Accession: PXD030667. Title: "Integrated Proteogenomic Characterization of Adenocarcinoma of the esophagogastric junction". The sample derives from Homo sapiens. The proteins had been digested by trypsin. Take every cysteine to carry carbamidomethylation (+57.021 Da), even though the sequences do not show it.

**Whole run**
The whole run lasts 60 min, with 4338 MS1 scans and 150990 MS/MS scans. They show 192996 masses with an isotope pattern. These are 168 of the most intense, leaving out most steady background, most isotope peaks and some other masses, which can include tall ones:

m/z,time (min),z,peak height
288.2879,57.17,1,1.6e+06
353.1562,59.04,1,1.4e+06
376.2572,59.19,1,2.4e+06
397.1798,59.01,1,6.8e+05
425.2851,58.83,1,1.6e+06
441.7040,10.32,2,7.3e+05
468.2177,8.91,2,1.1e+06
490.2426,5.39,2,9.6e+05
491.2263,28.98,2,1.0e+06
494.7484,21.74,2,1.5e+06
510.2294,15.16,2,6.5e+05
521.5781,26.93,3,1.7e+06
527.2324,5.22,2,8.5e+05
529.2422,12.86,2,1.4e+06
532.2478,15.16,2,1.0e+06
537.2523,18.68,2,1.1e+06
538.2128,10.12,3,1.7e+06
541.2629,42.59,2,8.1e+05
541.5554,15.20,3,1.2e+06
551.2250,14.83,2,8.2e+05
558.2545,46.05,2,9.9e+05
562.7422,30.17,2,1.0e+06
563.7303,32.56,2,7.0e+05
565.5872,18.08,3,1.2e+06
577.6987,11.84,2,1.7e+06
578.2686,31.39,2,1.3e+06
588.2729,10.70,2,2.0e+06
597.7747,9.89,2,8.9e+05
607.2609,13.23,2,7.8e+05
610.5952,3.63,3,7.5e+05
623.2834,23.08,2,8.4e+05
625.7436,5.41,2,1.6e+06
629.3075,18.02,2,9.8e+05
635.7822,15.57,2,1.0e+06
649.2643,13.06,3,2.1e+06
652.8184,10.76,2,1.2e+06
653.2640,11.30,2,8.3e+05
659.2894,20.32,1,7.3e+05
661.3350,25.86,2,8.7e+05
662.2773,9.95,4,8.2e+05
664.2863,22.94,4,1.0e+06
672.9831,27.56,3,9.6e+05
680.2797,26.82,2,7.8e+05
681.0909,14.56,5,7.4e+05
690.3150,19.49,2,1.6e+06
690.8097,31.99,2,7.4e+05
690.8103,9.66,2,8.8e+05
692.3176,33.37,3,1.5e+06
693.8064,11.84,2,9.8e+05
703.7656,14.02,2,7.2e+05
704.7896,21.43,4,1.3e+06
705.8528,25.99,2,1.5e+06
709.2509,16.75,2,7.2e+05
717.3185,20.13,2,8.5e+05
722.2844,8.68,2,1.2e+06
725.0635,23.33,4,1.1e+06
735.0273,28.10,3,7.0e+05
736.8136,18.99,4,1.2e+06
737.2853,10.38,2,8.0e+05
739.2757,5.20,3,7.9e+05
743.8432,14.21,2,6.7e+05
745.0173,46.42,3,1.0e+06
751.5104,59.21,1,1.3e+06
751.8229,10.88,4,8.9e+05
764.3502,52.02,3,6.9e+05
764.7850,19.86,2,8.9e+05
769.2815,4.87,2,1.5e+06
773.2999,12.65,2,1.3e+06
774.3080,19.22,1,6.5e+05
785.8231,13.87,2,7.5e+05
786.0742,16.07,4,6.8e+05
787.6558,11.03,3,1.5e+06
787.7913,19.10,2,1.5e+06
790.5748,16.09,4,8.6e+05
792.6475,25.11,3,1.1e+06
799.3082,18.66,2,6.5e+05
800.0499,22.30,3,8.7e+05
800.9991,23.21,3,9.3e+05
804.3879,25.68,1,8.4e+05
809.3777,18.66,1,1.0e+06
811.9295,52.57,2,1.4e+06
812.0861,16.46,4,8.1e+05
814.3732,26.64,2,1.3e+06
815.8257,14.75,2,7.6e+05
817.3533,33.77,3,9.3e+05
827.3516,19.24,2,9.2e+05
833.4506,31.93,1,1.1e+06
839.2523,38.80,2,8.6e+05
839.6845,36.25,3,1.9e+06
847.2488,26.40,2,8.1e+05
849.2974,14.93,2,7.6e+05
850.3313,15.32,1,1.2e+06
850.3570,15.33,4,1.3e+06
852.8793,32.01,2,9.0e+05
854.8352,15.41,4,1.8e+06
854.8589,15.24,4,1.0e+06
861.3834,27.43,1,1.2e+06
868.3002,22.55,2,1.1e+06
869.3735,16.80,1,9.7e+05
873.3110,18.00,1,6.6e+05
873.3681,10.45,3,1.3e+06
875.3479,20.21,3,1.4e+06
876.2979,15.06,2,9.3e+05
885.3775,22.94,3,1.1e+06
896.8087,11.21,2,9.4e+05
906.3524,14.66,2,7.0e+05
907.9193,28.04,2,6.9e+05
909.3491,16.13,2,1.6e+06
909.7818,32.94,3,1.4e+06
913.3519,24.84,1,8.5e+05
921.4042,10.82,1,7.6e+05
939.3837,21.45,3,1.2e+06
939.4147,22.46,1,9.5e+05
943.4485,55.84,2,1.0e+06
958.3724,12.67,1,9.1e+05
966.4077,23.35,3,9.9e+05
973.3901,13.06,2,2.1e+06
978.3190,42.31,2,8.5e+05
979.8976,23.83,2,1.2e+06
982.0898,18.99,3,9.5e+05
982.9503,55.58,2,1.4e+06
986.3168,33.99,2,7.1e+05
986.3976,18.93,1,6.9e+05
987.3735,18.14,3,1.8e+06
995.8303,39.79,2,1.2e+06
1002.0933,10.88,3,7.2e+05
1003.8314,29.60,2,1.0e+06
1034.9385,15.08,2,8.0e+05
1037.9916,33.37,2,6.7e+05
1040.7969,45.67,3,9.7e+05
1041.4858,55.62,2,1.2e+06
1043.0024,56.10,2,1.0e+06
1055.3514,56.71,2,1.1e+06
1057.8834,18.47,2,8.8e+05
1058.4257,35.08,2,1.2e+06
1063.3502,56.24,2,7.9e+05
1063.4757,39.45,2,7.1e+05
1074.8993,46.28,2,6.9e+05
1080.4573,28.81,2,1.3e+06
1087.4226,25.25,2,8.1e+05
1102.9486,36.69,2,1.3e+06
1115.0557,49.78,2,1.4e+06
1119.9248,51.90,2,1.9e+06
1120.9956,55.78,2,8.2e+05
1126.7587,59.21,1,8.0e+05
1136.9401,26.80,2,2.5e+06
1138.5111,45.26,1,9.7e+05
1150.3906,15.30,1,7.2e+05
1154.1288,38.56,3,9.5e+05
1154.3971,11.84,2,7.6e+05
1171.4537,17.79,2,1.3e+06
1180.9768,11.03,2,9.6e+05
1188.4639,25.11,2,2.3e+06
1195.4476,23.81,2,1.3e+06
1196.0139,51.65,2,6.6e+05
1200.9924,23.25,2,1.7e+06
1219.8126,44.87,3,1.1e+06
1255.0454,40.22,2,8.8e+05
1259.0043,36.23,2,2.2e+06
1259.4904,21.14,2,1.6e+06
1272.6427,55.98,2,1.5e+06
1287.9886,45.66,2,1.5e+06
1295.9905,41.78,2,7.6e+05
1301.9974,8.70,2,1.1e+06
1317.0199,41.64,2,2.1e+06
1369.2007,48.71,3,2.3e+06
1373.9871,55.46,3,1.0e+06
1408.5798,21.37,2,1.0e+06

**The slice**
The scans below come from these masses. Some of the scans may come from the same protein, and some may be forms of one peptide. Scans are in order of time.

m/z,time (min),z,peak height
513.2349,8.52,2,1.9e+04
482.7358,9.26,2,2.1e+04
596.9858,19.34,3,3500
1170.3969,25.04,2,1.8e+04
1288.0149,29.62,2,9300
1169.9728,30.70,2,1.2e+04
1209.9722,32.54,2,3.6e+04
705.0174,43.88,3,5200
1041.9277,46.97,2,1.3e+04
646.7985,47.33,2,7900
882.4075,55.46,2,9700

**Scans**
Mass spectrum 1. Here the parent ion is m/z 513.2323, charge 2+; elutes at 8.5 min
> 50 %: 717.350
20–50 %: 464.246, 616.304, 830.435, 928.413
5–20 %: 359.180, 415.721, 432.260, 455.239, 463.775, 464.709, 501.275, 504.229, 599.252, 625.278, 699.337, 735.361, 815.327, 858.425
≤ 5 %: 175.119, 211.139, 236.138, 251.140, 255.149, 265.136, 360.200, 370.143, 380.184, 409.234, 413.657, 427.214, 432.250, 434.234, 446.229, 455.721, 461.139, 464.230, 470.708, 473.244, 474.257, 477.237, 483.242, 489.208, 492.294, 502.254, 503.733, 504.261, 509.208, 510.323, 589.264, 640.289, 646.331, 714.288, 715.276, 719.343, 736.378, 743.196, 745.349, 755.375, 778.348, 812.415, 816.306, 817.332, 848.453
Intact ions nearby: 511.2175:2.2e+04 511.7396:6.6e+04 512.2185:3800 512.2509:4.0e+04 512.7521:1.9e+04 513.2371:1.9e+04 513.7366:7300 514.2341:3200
Interpretation: PLTDS(ph)EKR (confidence 0.99)
From: Glycogen phosphorylase, brain form (PYGB, P11216)
Fragment matches: 175.119 is y1 | 432.260 is y3 | 599.252 is y4 | 714.288 is y5 | 815.327 is y6 | 928.413 is y7 | 464.709 is y7^2 | 427.214 is b4 | 501.275 is y4-H3PO4 | 251.140 is y4-H3PO4^2 | 616.304 is y5-H3PO4 | 717.350 is y6-H3PO4 | 359.180 is y6-H3PO4^2 | 830.435 is y7-H3PO4 | 415.721 is y7-H3PO4^2 | 625.278 is b6-H3PO4 | 464.246 is precursor-H3PO4^2 | 504.229 is precursor-H2O^2

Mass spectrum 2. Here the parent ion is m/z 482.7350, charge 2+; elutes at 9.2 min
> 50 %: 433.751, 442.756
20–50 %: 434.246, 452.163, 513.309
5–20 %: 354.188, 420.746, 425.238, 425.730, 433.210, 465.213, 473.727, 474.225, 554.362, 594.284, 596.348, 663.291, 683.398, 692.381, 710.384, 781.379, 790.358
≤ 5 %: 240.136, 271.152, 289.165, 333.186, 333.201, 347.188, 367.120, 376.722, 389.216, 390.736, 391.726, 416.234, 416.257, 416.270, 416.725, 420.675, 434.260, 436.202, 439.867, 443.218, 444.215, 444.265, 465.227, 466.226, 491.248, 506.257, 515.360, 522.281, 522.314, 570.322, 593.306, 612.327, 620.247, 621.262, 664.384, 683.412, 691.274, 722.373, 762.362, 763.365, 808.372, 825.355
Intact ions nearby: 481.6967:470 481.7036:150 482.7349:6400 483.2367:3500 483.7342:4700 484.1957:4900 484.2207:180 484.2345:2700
Interpretation: NRT(ph)PAAVR (confidence 0.99)
From: Acidic leucine-rich nuclear phosphoprotein 32 family member B (ANP32B, Q92688)
Fragment matches: 416.257 is y4 | 513.309 is y5 | 271.152 is b2 | 452.163 is b3 | 620.247 is b5 | 691.274 is b6 | 790.358 is b7 | 596.348 is y6-H3PO4 | 376.722 is y7-H3PO4^2 | 354.188 is b3-H3PO4 | 522.281 is b5-H3PO4 | 593.306 is b6-H3PO4 | 692.381 is b7-H3PO4 | 663.291 is a6 | 762.362 is a7 | 433.751 is precursor-H3PO4^2 | 473.727 is precursor-H2O^2 | 474.225 is precursor-NH3^2

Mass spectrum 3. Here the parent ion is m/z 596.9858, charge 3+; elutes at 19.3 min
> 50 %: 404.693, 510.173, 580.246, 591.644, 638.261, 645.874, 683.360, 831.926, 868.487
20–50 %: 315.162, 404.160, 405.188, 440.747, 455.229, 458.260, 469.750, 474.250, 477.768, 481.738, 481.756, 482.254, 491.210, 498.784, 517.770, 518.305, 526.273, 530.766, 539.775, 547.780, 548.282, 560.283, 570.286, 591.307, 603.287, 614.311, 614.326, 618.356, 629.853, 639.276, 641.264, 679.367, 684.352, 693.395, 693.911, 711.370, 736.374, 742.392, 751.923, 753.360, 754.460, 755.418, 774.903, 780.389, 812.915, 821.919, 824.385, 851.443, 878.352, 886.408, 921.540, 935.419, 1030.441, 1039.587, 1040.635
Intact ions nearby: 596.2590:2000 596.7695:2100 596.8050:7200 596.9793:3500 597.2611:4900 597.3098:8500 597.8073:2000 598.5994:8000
Interpretation: KCDPHIGLLHR(me2)GTEK (confidence 0.85)
From: NADH dehydrogenase [ubiquinone] iron-sulfur protein 2, mitochondrial (NDUFS2, O75306)
Fragment matches: 618.356 is y5 | 755.418 is y6 | 868.487 is y7 | 693.395 is y12^2 | 404.160 is b3 | 638.261 is b5 | 404.693 is b7^2 | 517.770 is b9^2 | 821.919 is b14^2 | 742.392 is y13-NH3^2 | 812.915 is b14-H2O^2 | 591.307 is precursor-NH3^3 | 591.644 is precursor-NH3^3 iso1

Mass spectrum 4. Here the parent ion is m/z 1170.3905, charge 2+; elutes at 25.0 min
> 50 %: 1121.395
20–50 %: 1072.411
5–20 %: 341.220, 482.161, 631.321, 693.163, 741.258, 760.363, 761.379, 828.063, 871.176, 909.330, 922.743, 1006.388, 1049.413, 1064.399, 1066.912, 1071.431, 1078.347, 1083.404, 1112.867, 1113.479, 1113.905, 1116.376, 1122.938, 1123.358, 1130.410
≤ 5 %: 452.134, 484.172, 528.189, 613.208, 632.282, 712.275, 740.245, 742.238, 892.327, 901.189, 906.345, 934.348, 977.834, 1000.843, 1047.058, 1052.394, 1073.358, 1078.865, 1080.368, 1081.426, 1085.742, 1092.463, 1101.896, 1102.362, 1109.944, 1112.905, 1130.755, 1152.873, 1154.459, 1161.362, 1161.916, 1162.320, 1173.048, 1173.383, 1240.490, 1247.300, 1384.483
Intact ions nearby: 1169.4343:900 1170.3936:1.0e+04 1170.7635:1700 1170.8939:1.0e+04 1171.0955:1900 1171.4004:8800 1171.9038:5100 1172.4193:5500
Interpretation: not identified

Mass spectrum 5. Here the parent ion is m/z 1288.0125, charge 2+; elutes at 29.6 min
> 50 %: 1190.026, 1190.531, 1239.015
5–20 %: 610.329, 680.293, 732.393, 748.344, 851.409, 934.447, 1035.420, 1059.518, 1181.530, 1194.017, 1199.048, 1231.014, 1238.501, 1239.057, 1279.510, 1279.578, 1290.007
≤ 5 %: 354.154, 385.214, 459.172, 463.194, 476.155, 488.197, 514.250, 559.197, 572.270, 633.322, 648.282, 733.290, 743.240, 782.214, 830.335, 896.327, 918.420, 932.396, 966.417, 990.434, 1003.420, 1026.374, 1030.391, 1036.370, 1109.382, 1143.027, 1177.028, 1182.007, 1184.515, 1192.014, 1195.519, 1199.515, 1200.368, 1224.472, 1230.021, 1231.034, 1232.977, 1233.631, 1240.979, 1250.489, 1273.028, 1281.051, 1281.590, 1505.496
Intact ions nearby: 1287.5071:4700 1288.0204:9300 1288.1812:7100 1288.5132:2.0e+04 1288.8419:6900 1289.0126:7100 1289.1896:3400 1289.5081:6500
Interpretation: RLPQDHADSCVVS(ph)S(ph)DDEELSR (confidence 0.75); or RLPQDHADS(ph)CVVSS(ph)DDEELSR (confidence 0.10); or RLPQDHADS(ph)CVVS(ph)SDDEELSR (confidence 0.05)
From: E3 ubiquitin-protein ligase RNF4 (RNF4, P78317)
Fragment matches for the first candidate: 633.322 is y5 | 748.344 is y6 | 610.329 is b5 | 1279.578 is b11 | 1036.370 is b17^2 | 932.396 is y8-H3PO4 | 1239.015 is precursor-H3PO4^2 | 1279.510 is precursor-NH3^2

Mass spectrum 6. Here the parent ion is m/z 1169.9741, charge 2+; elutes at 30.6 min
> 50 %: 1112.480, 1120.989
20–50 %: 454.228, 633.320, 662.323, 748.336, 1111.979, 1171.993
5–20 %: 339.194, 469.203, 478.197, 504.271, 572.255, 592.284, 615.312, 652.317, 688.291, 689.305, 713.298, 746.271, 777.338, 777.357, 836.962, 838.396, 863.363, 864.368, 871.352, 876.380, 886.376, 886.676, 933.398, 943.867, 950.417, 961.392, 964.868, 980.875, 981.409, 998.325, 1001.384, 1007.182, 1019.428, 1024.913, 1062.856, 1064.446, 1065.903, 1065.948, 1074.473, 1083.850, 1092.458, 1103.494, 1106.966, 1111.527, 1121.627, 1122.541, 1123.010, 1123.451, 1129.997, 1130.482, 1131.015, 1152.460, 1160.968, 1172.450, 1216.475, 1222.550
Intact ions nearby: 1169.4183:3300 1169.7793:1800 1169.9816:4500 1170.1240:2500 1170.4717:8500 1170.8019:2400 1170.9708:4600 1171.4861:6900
Interpretation: LPQDHADSCVVS(ph)SDDEELSR (confidence 0.55); or LPQDHADSCVVSS(ph)DDEELSR (confidence 0.40)
From: E3 ubiquitin-protein ligase RNF4 (RNF4, P78317)
Fragment matches for the first candidate: 504.271 is y4 | 633.320 is y5 | 748.336 is y6 | 863.363 is y7 | 950.417 is y8 | 1216.475 is y10 | 454.228 is b4 | 662.323 is b6 | 777.357 is b7 | 864.368 is b8 | 1222.550 is b11 | 615.312 is y5-H2O | 933.398 is y8-NH3 | 1019.428 is y9-H3PO4 | 689.305 is y12-H3PO4^2 | 1064.446 is y19-H3PO4^2 | 1120.989 is precursor-H3PO4^2 | 1160.968 is precursor-H2O^2

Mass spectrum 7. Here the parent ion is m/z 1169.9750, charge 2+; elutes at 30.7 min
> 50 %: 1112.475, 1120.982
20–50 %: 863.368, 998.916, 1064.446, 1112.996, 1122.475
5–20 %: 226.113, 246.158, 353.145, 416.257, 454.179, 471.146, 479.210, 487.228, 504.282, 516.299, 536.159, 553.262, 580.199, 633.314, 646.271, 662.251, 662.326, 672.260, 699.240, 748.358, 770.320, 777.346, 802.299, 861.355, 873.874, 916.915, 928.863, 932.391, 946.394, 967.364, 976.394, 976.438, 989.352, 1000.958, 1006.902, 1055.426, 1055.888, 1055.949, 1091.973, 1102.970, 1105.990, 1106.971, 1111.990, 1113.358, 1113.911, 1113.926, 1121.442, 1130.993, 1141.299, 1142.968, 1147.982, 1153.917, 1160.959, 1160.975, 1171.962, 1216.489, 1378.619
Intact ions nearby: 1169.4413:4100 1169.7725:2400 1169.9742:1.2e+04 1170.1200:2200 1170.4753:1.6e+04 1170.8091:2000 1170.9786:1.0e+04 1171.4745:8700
Interpretation: LPQDHADSCVVSS(ph)DDEELSR (confidence 0.80); or LPQDHADSCVVS(ph)SDDEELSR (confidence 0.05)
From: E3 ubiquitin-protein ligase RNF4 (RNF4, P78317)
Fragment matches for the first candidate: 504.282 is y4 | 633.314 is y5 | 748.358 is y6 | 863.368 is y7 | 1216.489 is y10 | 662.326 is b6 | 777.346 is b7 | 932.391 is y8-H3PO4 | 1055.888 is y18-H2O^2 | 1064.446 is y19-H3PO4^2 | 1378.619 is b13-H3PO4 | 1120.982 is precursor-H3PO4^2 | 1160.975 is precursor-H2O^2

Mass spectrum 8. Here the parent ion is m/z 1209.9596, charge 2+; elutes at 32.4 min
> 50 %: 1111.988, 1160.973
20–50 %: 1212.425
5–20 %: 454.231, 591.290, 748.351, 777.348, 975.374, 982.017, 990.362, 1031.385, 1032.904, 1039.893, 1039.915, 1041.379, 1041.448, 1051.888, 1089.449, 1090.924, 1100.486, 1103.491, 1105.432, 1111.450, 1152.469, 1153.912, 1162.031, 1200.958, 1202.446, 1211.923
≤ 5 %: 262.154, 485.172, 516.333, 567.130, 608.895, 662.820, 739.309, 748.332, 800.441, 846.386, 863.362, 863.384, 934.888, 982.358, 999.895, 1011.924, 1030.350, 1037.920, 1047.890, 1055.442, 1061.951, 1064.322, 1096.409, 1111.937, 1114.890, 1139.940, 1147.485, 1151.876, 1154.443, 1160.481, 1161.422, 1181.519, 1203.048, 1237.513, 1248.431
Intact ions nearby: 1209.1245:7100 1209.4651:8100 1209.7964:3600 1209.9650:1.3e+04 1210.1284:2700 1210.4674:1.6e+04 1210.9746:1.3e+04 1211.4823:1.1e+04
Interpretation: LPQDHADS(ph)CVVS(ph)SDDEELSR (confidence 0.40); or LPQDHADS(ph)CVVSS(ph)DDEELSR (confidence 0.30); or LPQDHADSCVVS(ph)S(ph)DDEELSR (confidence 0.20)
From: E3 ubiquitin-protein ligase RNF4 (RNF4, P78317)
Fragment matches for the first candidate: 262.154 is y2 | 748.351 is y6 | 863.384 is y7 | 454.231 is b4 | 591.290 is b5 | 777.348 is b7 | 846.386 is b8-H3PO4 | 1160.973 is precursor-H3PO4^2 | 1200.958 is precursor-H2O^2

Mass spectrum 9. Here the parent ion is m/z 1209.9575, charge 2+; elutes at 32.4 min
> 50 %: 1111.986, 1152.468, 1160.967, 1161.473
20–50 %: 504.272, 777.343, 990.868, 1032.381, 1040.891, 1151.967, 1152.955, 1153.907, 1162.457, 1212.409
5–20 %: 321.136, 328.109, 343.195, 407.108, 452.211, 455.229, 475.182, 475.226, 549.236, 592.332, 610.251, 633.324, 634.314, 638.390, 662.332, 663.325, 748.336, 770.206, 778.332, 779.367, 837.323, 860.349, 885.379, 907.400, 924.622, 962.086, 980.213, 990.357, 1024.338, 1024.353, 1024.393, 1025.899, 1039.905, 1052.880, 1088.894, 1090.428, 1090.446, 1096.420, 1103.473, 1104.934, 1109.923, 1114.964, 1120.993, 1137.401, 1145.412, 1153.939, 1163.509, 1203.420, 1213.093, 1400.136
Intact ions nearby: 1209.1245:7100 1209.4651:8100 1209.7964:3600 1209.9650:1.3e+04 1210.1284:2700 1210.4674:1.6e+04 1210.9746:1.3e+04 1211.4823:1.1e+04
Interpretation: LPQDHADSCVVS(ph)S(ph)DDEELSR (confidence 0.55); or LPQDHADS(ph)CVVS(ph)SDDEELSR (confidence 0.20); or LPQDHADS(ph)CVVSS(ph)DDEELSR (confidence 0.10)
From: E3 ubiquitin-protein ligase RNF4 (RNF4, P78317)
Fragment matches for the first candidate: 504.272 is y4 | 633.324 is y5 | 748.336 is y6 | 777.343 is b7 | 1024.393 is b9 | 1160.967 is precursor-H3PO4^2 | 1161.473 is precursor-H3PO4^2 iso1

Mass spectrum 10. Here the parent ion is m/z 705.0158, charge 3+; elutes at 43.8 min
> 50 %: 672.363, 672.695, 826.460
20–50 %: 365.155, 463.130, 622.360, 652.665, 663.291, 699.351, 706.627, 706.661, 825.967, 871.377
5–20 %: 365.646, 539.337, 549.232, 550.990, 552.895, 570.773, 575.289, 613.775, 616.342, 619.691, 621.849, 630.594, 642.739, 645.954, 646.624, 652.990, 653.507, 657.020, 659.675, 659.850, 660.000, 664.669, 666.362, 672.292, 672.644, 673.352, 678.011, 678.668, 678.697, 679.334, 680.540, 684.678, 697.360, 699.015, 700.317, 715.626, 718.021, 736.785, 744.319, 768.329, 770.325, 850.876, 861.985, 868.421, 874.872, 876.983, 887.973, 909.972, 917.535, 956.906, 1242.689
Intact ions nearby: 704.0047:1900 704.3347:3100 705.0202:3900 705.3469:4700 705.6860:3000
Interpretation: GTHS(ph)PPLTPEVAGLHGPRPL (confidence 0.75); or GT(ph)HSPPLTPEVAGLHGPRPL (confidence 0.15)
From: Calpain-15 (CAPN15, O75808)
Fragment matches for the first candidate: 539.337 is y5 | 917.535 is y9 | 1242.689 is y12 | 621.849 is y12^2 | 672.363 is y13^2 | 825.967 is y16^2 | 463.130 is b4 | 770.325 is b7 | 871.377 is b8 | 549.232 is b10^2 | 365.155 is b4-H3PO4 | 699.015 is precursor-H2O^3 | 699.351 is precursor-NH3^3

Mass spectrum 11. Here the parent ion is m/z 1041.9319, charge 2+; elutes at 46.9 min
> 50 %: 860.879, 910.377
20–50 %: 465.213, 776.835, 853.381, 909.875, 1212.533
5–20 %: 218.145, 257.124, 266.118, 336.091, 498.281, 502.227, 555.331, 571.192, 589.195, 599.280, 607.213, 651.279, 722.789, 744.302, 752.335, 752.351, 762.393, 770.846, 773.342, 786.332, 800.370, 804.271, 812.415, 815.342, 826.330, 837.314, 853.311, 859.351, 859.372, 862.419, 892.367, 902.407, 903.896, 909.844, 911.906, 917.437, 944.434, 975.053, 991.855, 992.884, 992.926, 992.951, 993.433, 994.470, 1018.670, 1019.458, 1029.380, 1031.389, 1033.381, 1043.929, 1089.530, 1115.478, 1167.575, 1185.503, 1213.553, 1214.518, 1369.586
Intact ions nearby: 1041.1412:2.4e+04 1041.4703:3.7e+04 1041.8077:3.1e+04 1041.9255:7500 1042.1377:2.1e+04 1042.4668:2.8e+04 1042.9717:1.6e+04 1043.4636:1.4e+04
Interpretation: YTPAS(ph)PSSPDFTTWSCAK (confidence 0.75); or YTPASPSS(ph)PDFTTWSCAK (confidence 0.15); or YTPASPS(ph)SPDFTTWSCAK (confidence 0.05)
From: Calpain-15 (CAPN15, O75808)
Fragment matches for the first candidate: 465.213 is y4 | 752.335 is y6 | 853.381 is y7 | 1115.478 is y9 | 1212.533 is y10 | 909.875 is y16^2 | 1369.586 is y12-NH3 | 776.835 is y14-H3PO4^2 | 860.879 is y16-H3PO4^2 | 502.227 is b5-H3PO4 | 599.280 is b6-H3PO4 | 773.342 is b8-H3PO4 | 853.311 is b8-H2O | 992.951 is precursor-H3PO4^2 | 607.213 is int. PAS(ph)PSS

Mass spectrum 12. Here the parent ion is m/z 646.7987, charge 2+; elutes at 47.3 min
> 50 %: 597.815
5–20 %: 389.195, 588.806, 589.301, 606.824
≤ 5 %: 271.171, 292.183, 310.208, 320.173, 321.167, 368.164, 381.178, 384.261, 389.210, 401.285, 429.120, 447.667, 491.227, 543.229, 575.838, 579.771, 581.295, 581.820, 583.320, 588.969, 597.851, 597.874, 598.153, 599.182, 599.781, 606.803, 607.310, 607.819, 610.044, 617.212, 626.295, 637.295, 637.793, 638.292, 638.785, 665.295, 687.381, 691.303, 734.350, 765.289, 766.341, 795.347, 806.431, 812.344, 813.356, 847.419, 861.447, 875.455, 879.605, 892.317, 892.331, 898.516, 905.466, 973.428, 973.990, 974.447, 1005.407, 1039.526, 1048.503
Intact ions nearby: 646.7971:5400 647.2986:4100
Interpretation: RYS(ph)EFELLR (confidence 0.99)
From: Sorting nexin-4 (SNX4, O95219)
Fragment matches: 401.285 is y3 | 806.431 is y6 | 973.428 is y7 | 320.173 is b2 | 892.317 is b6 | 1005.407 is b7 | 271.171 is y2-NH3 | 384.261 is y3-NH3 | 875.455 is y7-H3PO4 | 389.195 is b3-H3PO4 | 599.182 is b4-NH3 | 665.295 is b5-H3PO4 | 597.815 is precursor-H3PO4^2 | 637.793 is precursor-H2O^2 | 638.292 is precursor-NH3^2

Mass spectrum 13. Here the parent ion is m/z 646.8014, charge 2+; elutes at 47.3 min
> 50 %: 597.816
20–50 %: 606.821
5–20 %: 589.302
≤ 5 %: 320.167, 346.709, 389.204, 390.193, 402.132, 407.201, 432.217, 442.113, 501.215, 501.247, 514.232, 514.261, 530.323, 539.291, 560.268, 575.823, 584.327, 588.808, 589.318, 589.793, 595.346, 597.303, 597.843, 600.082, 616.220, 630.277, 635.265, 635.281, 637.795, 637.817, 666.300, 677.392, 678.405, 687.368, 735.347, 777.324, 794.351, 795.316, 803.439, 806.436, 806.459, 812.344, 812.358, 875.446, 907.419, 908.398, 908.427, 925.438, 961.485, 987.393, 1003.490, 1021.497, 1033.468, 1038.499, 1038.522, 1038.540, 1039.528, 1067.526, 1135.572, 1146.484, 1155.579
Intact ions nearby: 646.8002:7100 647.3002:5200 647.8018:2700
Interpretation: RYS(ph)EFELLR (confidence 0.99)
From: Sorting nexin-4 (SNX4, O95219)
Fragment matches: 530.323 is y4 | 677.392 is y5 | 806.436 is y6 | 320.167 is b2 | 616.220 is b4 | 875.446 is y7-H3PO4 | 1038.522 is y8-H3PO4 | 794.351 is b6-H3PO4 | 907.419 is b7-H3PO4 | 987.393 is b7-H2O | 597.816 is precursor-H3PO4^2 | 637.795 is precursor-H2O^2

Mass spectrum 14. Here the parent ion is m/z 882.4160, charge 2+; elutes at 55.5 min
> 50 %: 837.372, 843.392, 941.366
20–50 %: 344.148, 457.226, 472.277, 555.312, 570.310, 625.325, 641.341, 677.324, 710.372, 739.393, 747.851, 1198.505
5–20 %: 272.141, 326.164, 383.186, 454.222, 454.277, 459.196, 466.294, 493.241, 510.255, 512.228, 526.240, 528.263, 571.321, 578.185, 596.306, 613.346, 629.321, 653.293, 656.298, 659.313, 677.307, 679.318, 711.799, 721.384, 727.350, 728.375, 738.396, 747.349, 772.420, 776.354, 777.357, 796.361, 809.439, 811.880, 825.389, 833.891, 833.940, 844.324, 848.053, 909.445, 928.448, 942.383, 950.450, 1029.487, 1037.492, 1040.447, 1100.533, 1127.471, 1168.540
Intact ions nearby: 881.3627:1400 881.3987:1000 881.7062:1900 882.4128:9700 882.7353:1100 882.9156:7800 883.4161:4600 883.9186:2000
Interpretation: AAAGPLDMSLPST(ph)PDIK (confidence 0.85)
From: Cyclic AMP-dependent transcription factor ATF-7 (ATF7, P17544)
Fragment matches: 472.277 is y4 | 653.293 is y5 | 837.372 is y7 | 950.450 is y8 | 1037.492 is y9 | 1168.540 is y10 | 747.349 is y13^2 | 596.306 is b7 | 727.350 is b8 | 555.312 is y5-H3PO4 | 739.393 is y7-H3PO4 | 796.361 is b9-H2O | 909.445 is b10-H2O | 578.185 is int. PST(ph)PD

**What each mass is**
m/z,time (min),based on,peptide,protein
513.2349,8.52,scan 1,PLTDS(ph)EKR,PYGB
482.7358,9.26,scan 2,NRT(ph)PAAVR,ANP32B
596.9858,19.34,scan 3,KCDPHIGLLHR(me2)GTEK,NDUFS2
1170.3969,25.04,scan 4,not assigned,-
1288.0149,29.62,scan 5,RLPQDHADSCVVS(ph)S(ph)DDEELSR (site uncertain),RNF4
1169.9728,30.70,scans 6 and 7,LPQDHADSCVVSS(ph)DDEELSR (site uncertain),RNF4
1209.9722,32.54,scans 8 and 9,LPQDHADSCVVS(ph)S(ph)DDEELSR (site uncertain),RNF4
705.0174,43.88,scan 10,GTHS(ph)PPLTPEVAGLHGPRPL (site uncertain),CAPN15
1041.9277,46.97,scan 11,YTPAS(ph)PSSPDFTTWSCAK (site uncertain),CAPN15
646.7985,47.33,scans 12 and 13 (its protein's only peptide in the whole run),RYS(ph)EFELLR,SNX4 (rests on one peptide)
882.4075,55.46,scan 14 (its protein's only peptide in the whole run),AAAGPLDMSLPST(ph)PDIK,ATF7 (rests on one peptide)

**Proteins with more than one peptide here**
- Scans 5, 6, 7, 8 and 9: 2 peptides of E3 ubiquitin-protein ligase RNF4 (RNF4, P78317). These scans cover residues 82-102 of its 190 residues.
- Scans 10 and 11: 2 peptides of Calpain-15 (CAPN15, O75808). These scans cover residues 331-348 and 1067-1086 of its 1086 residues.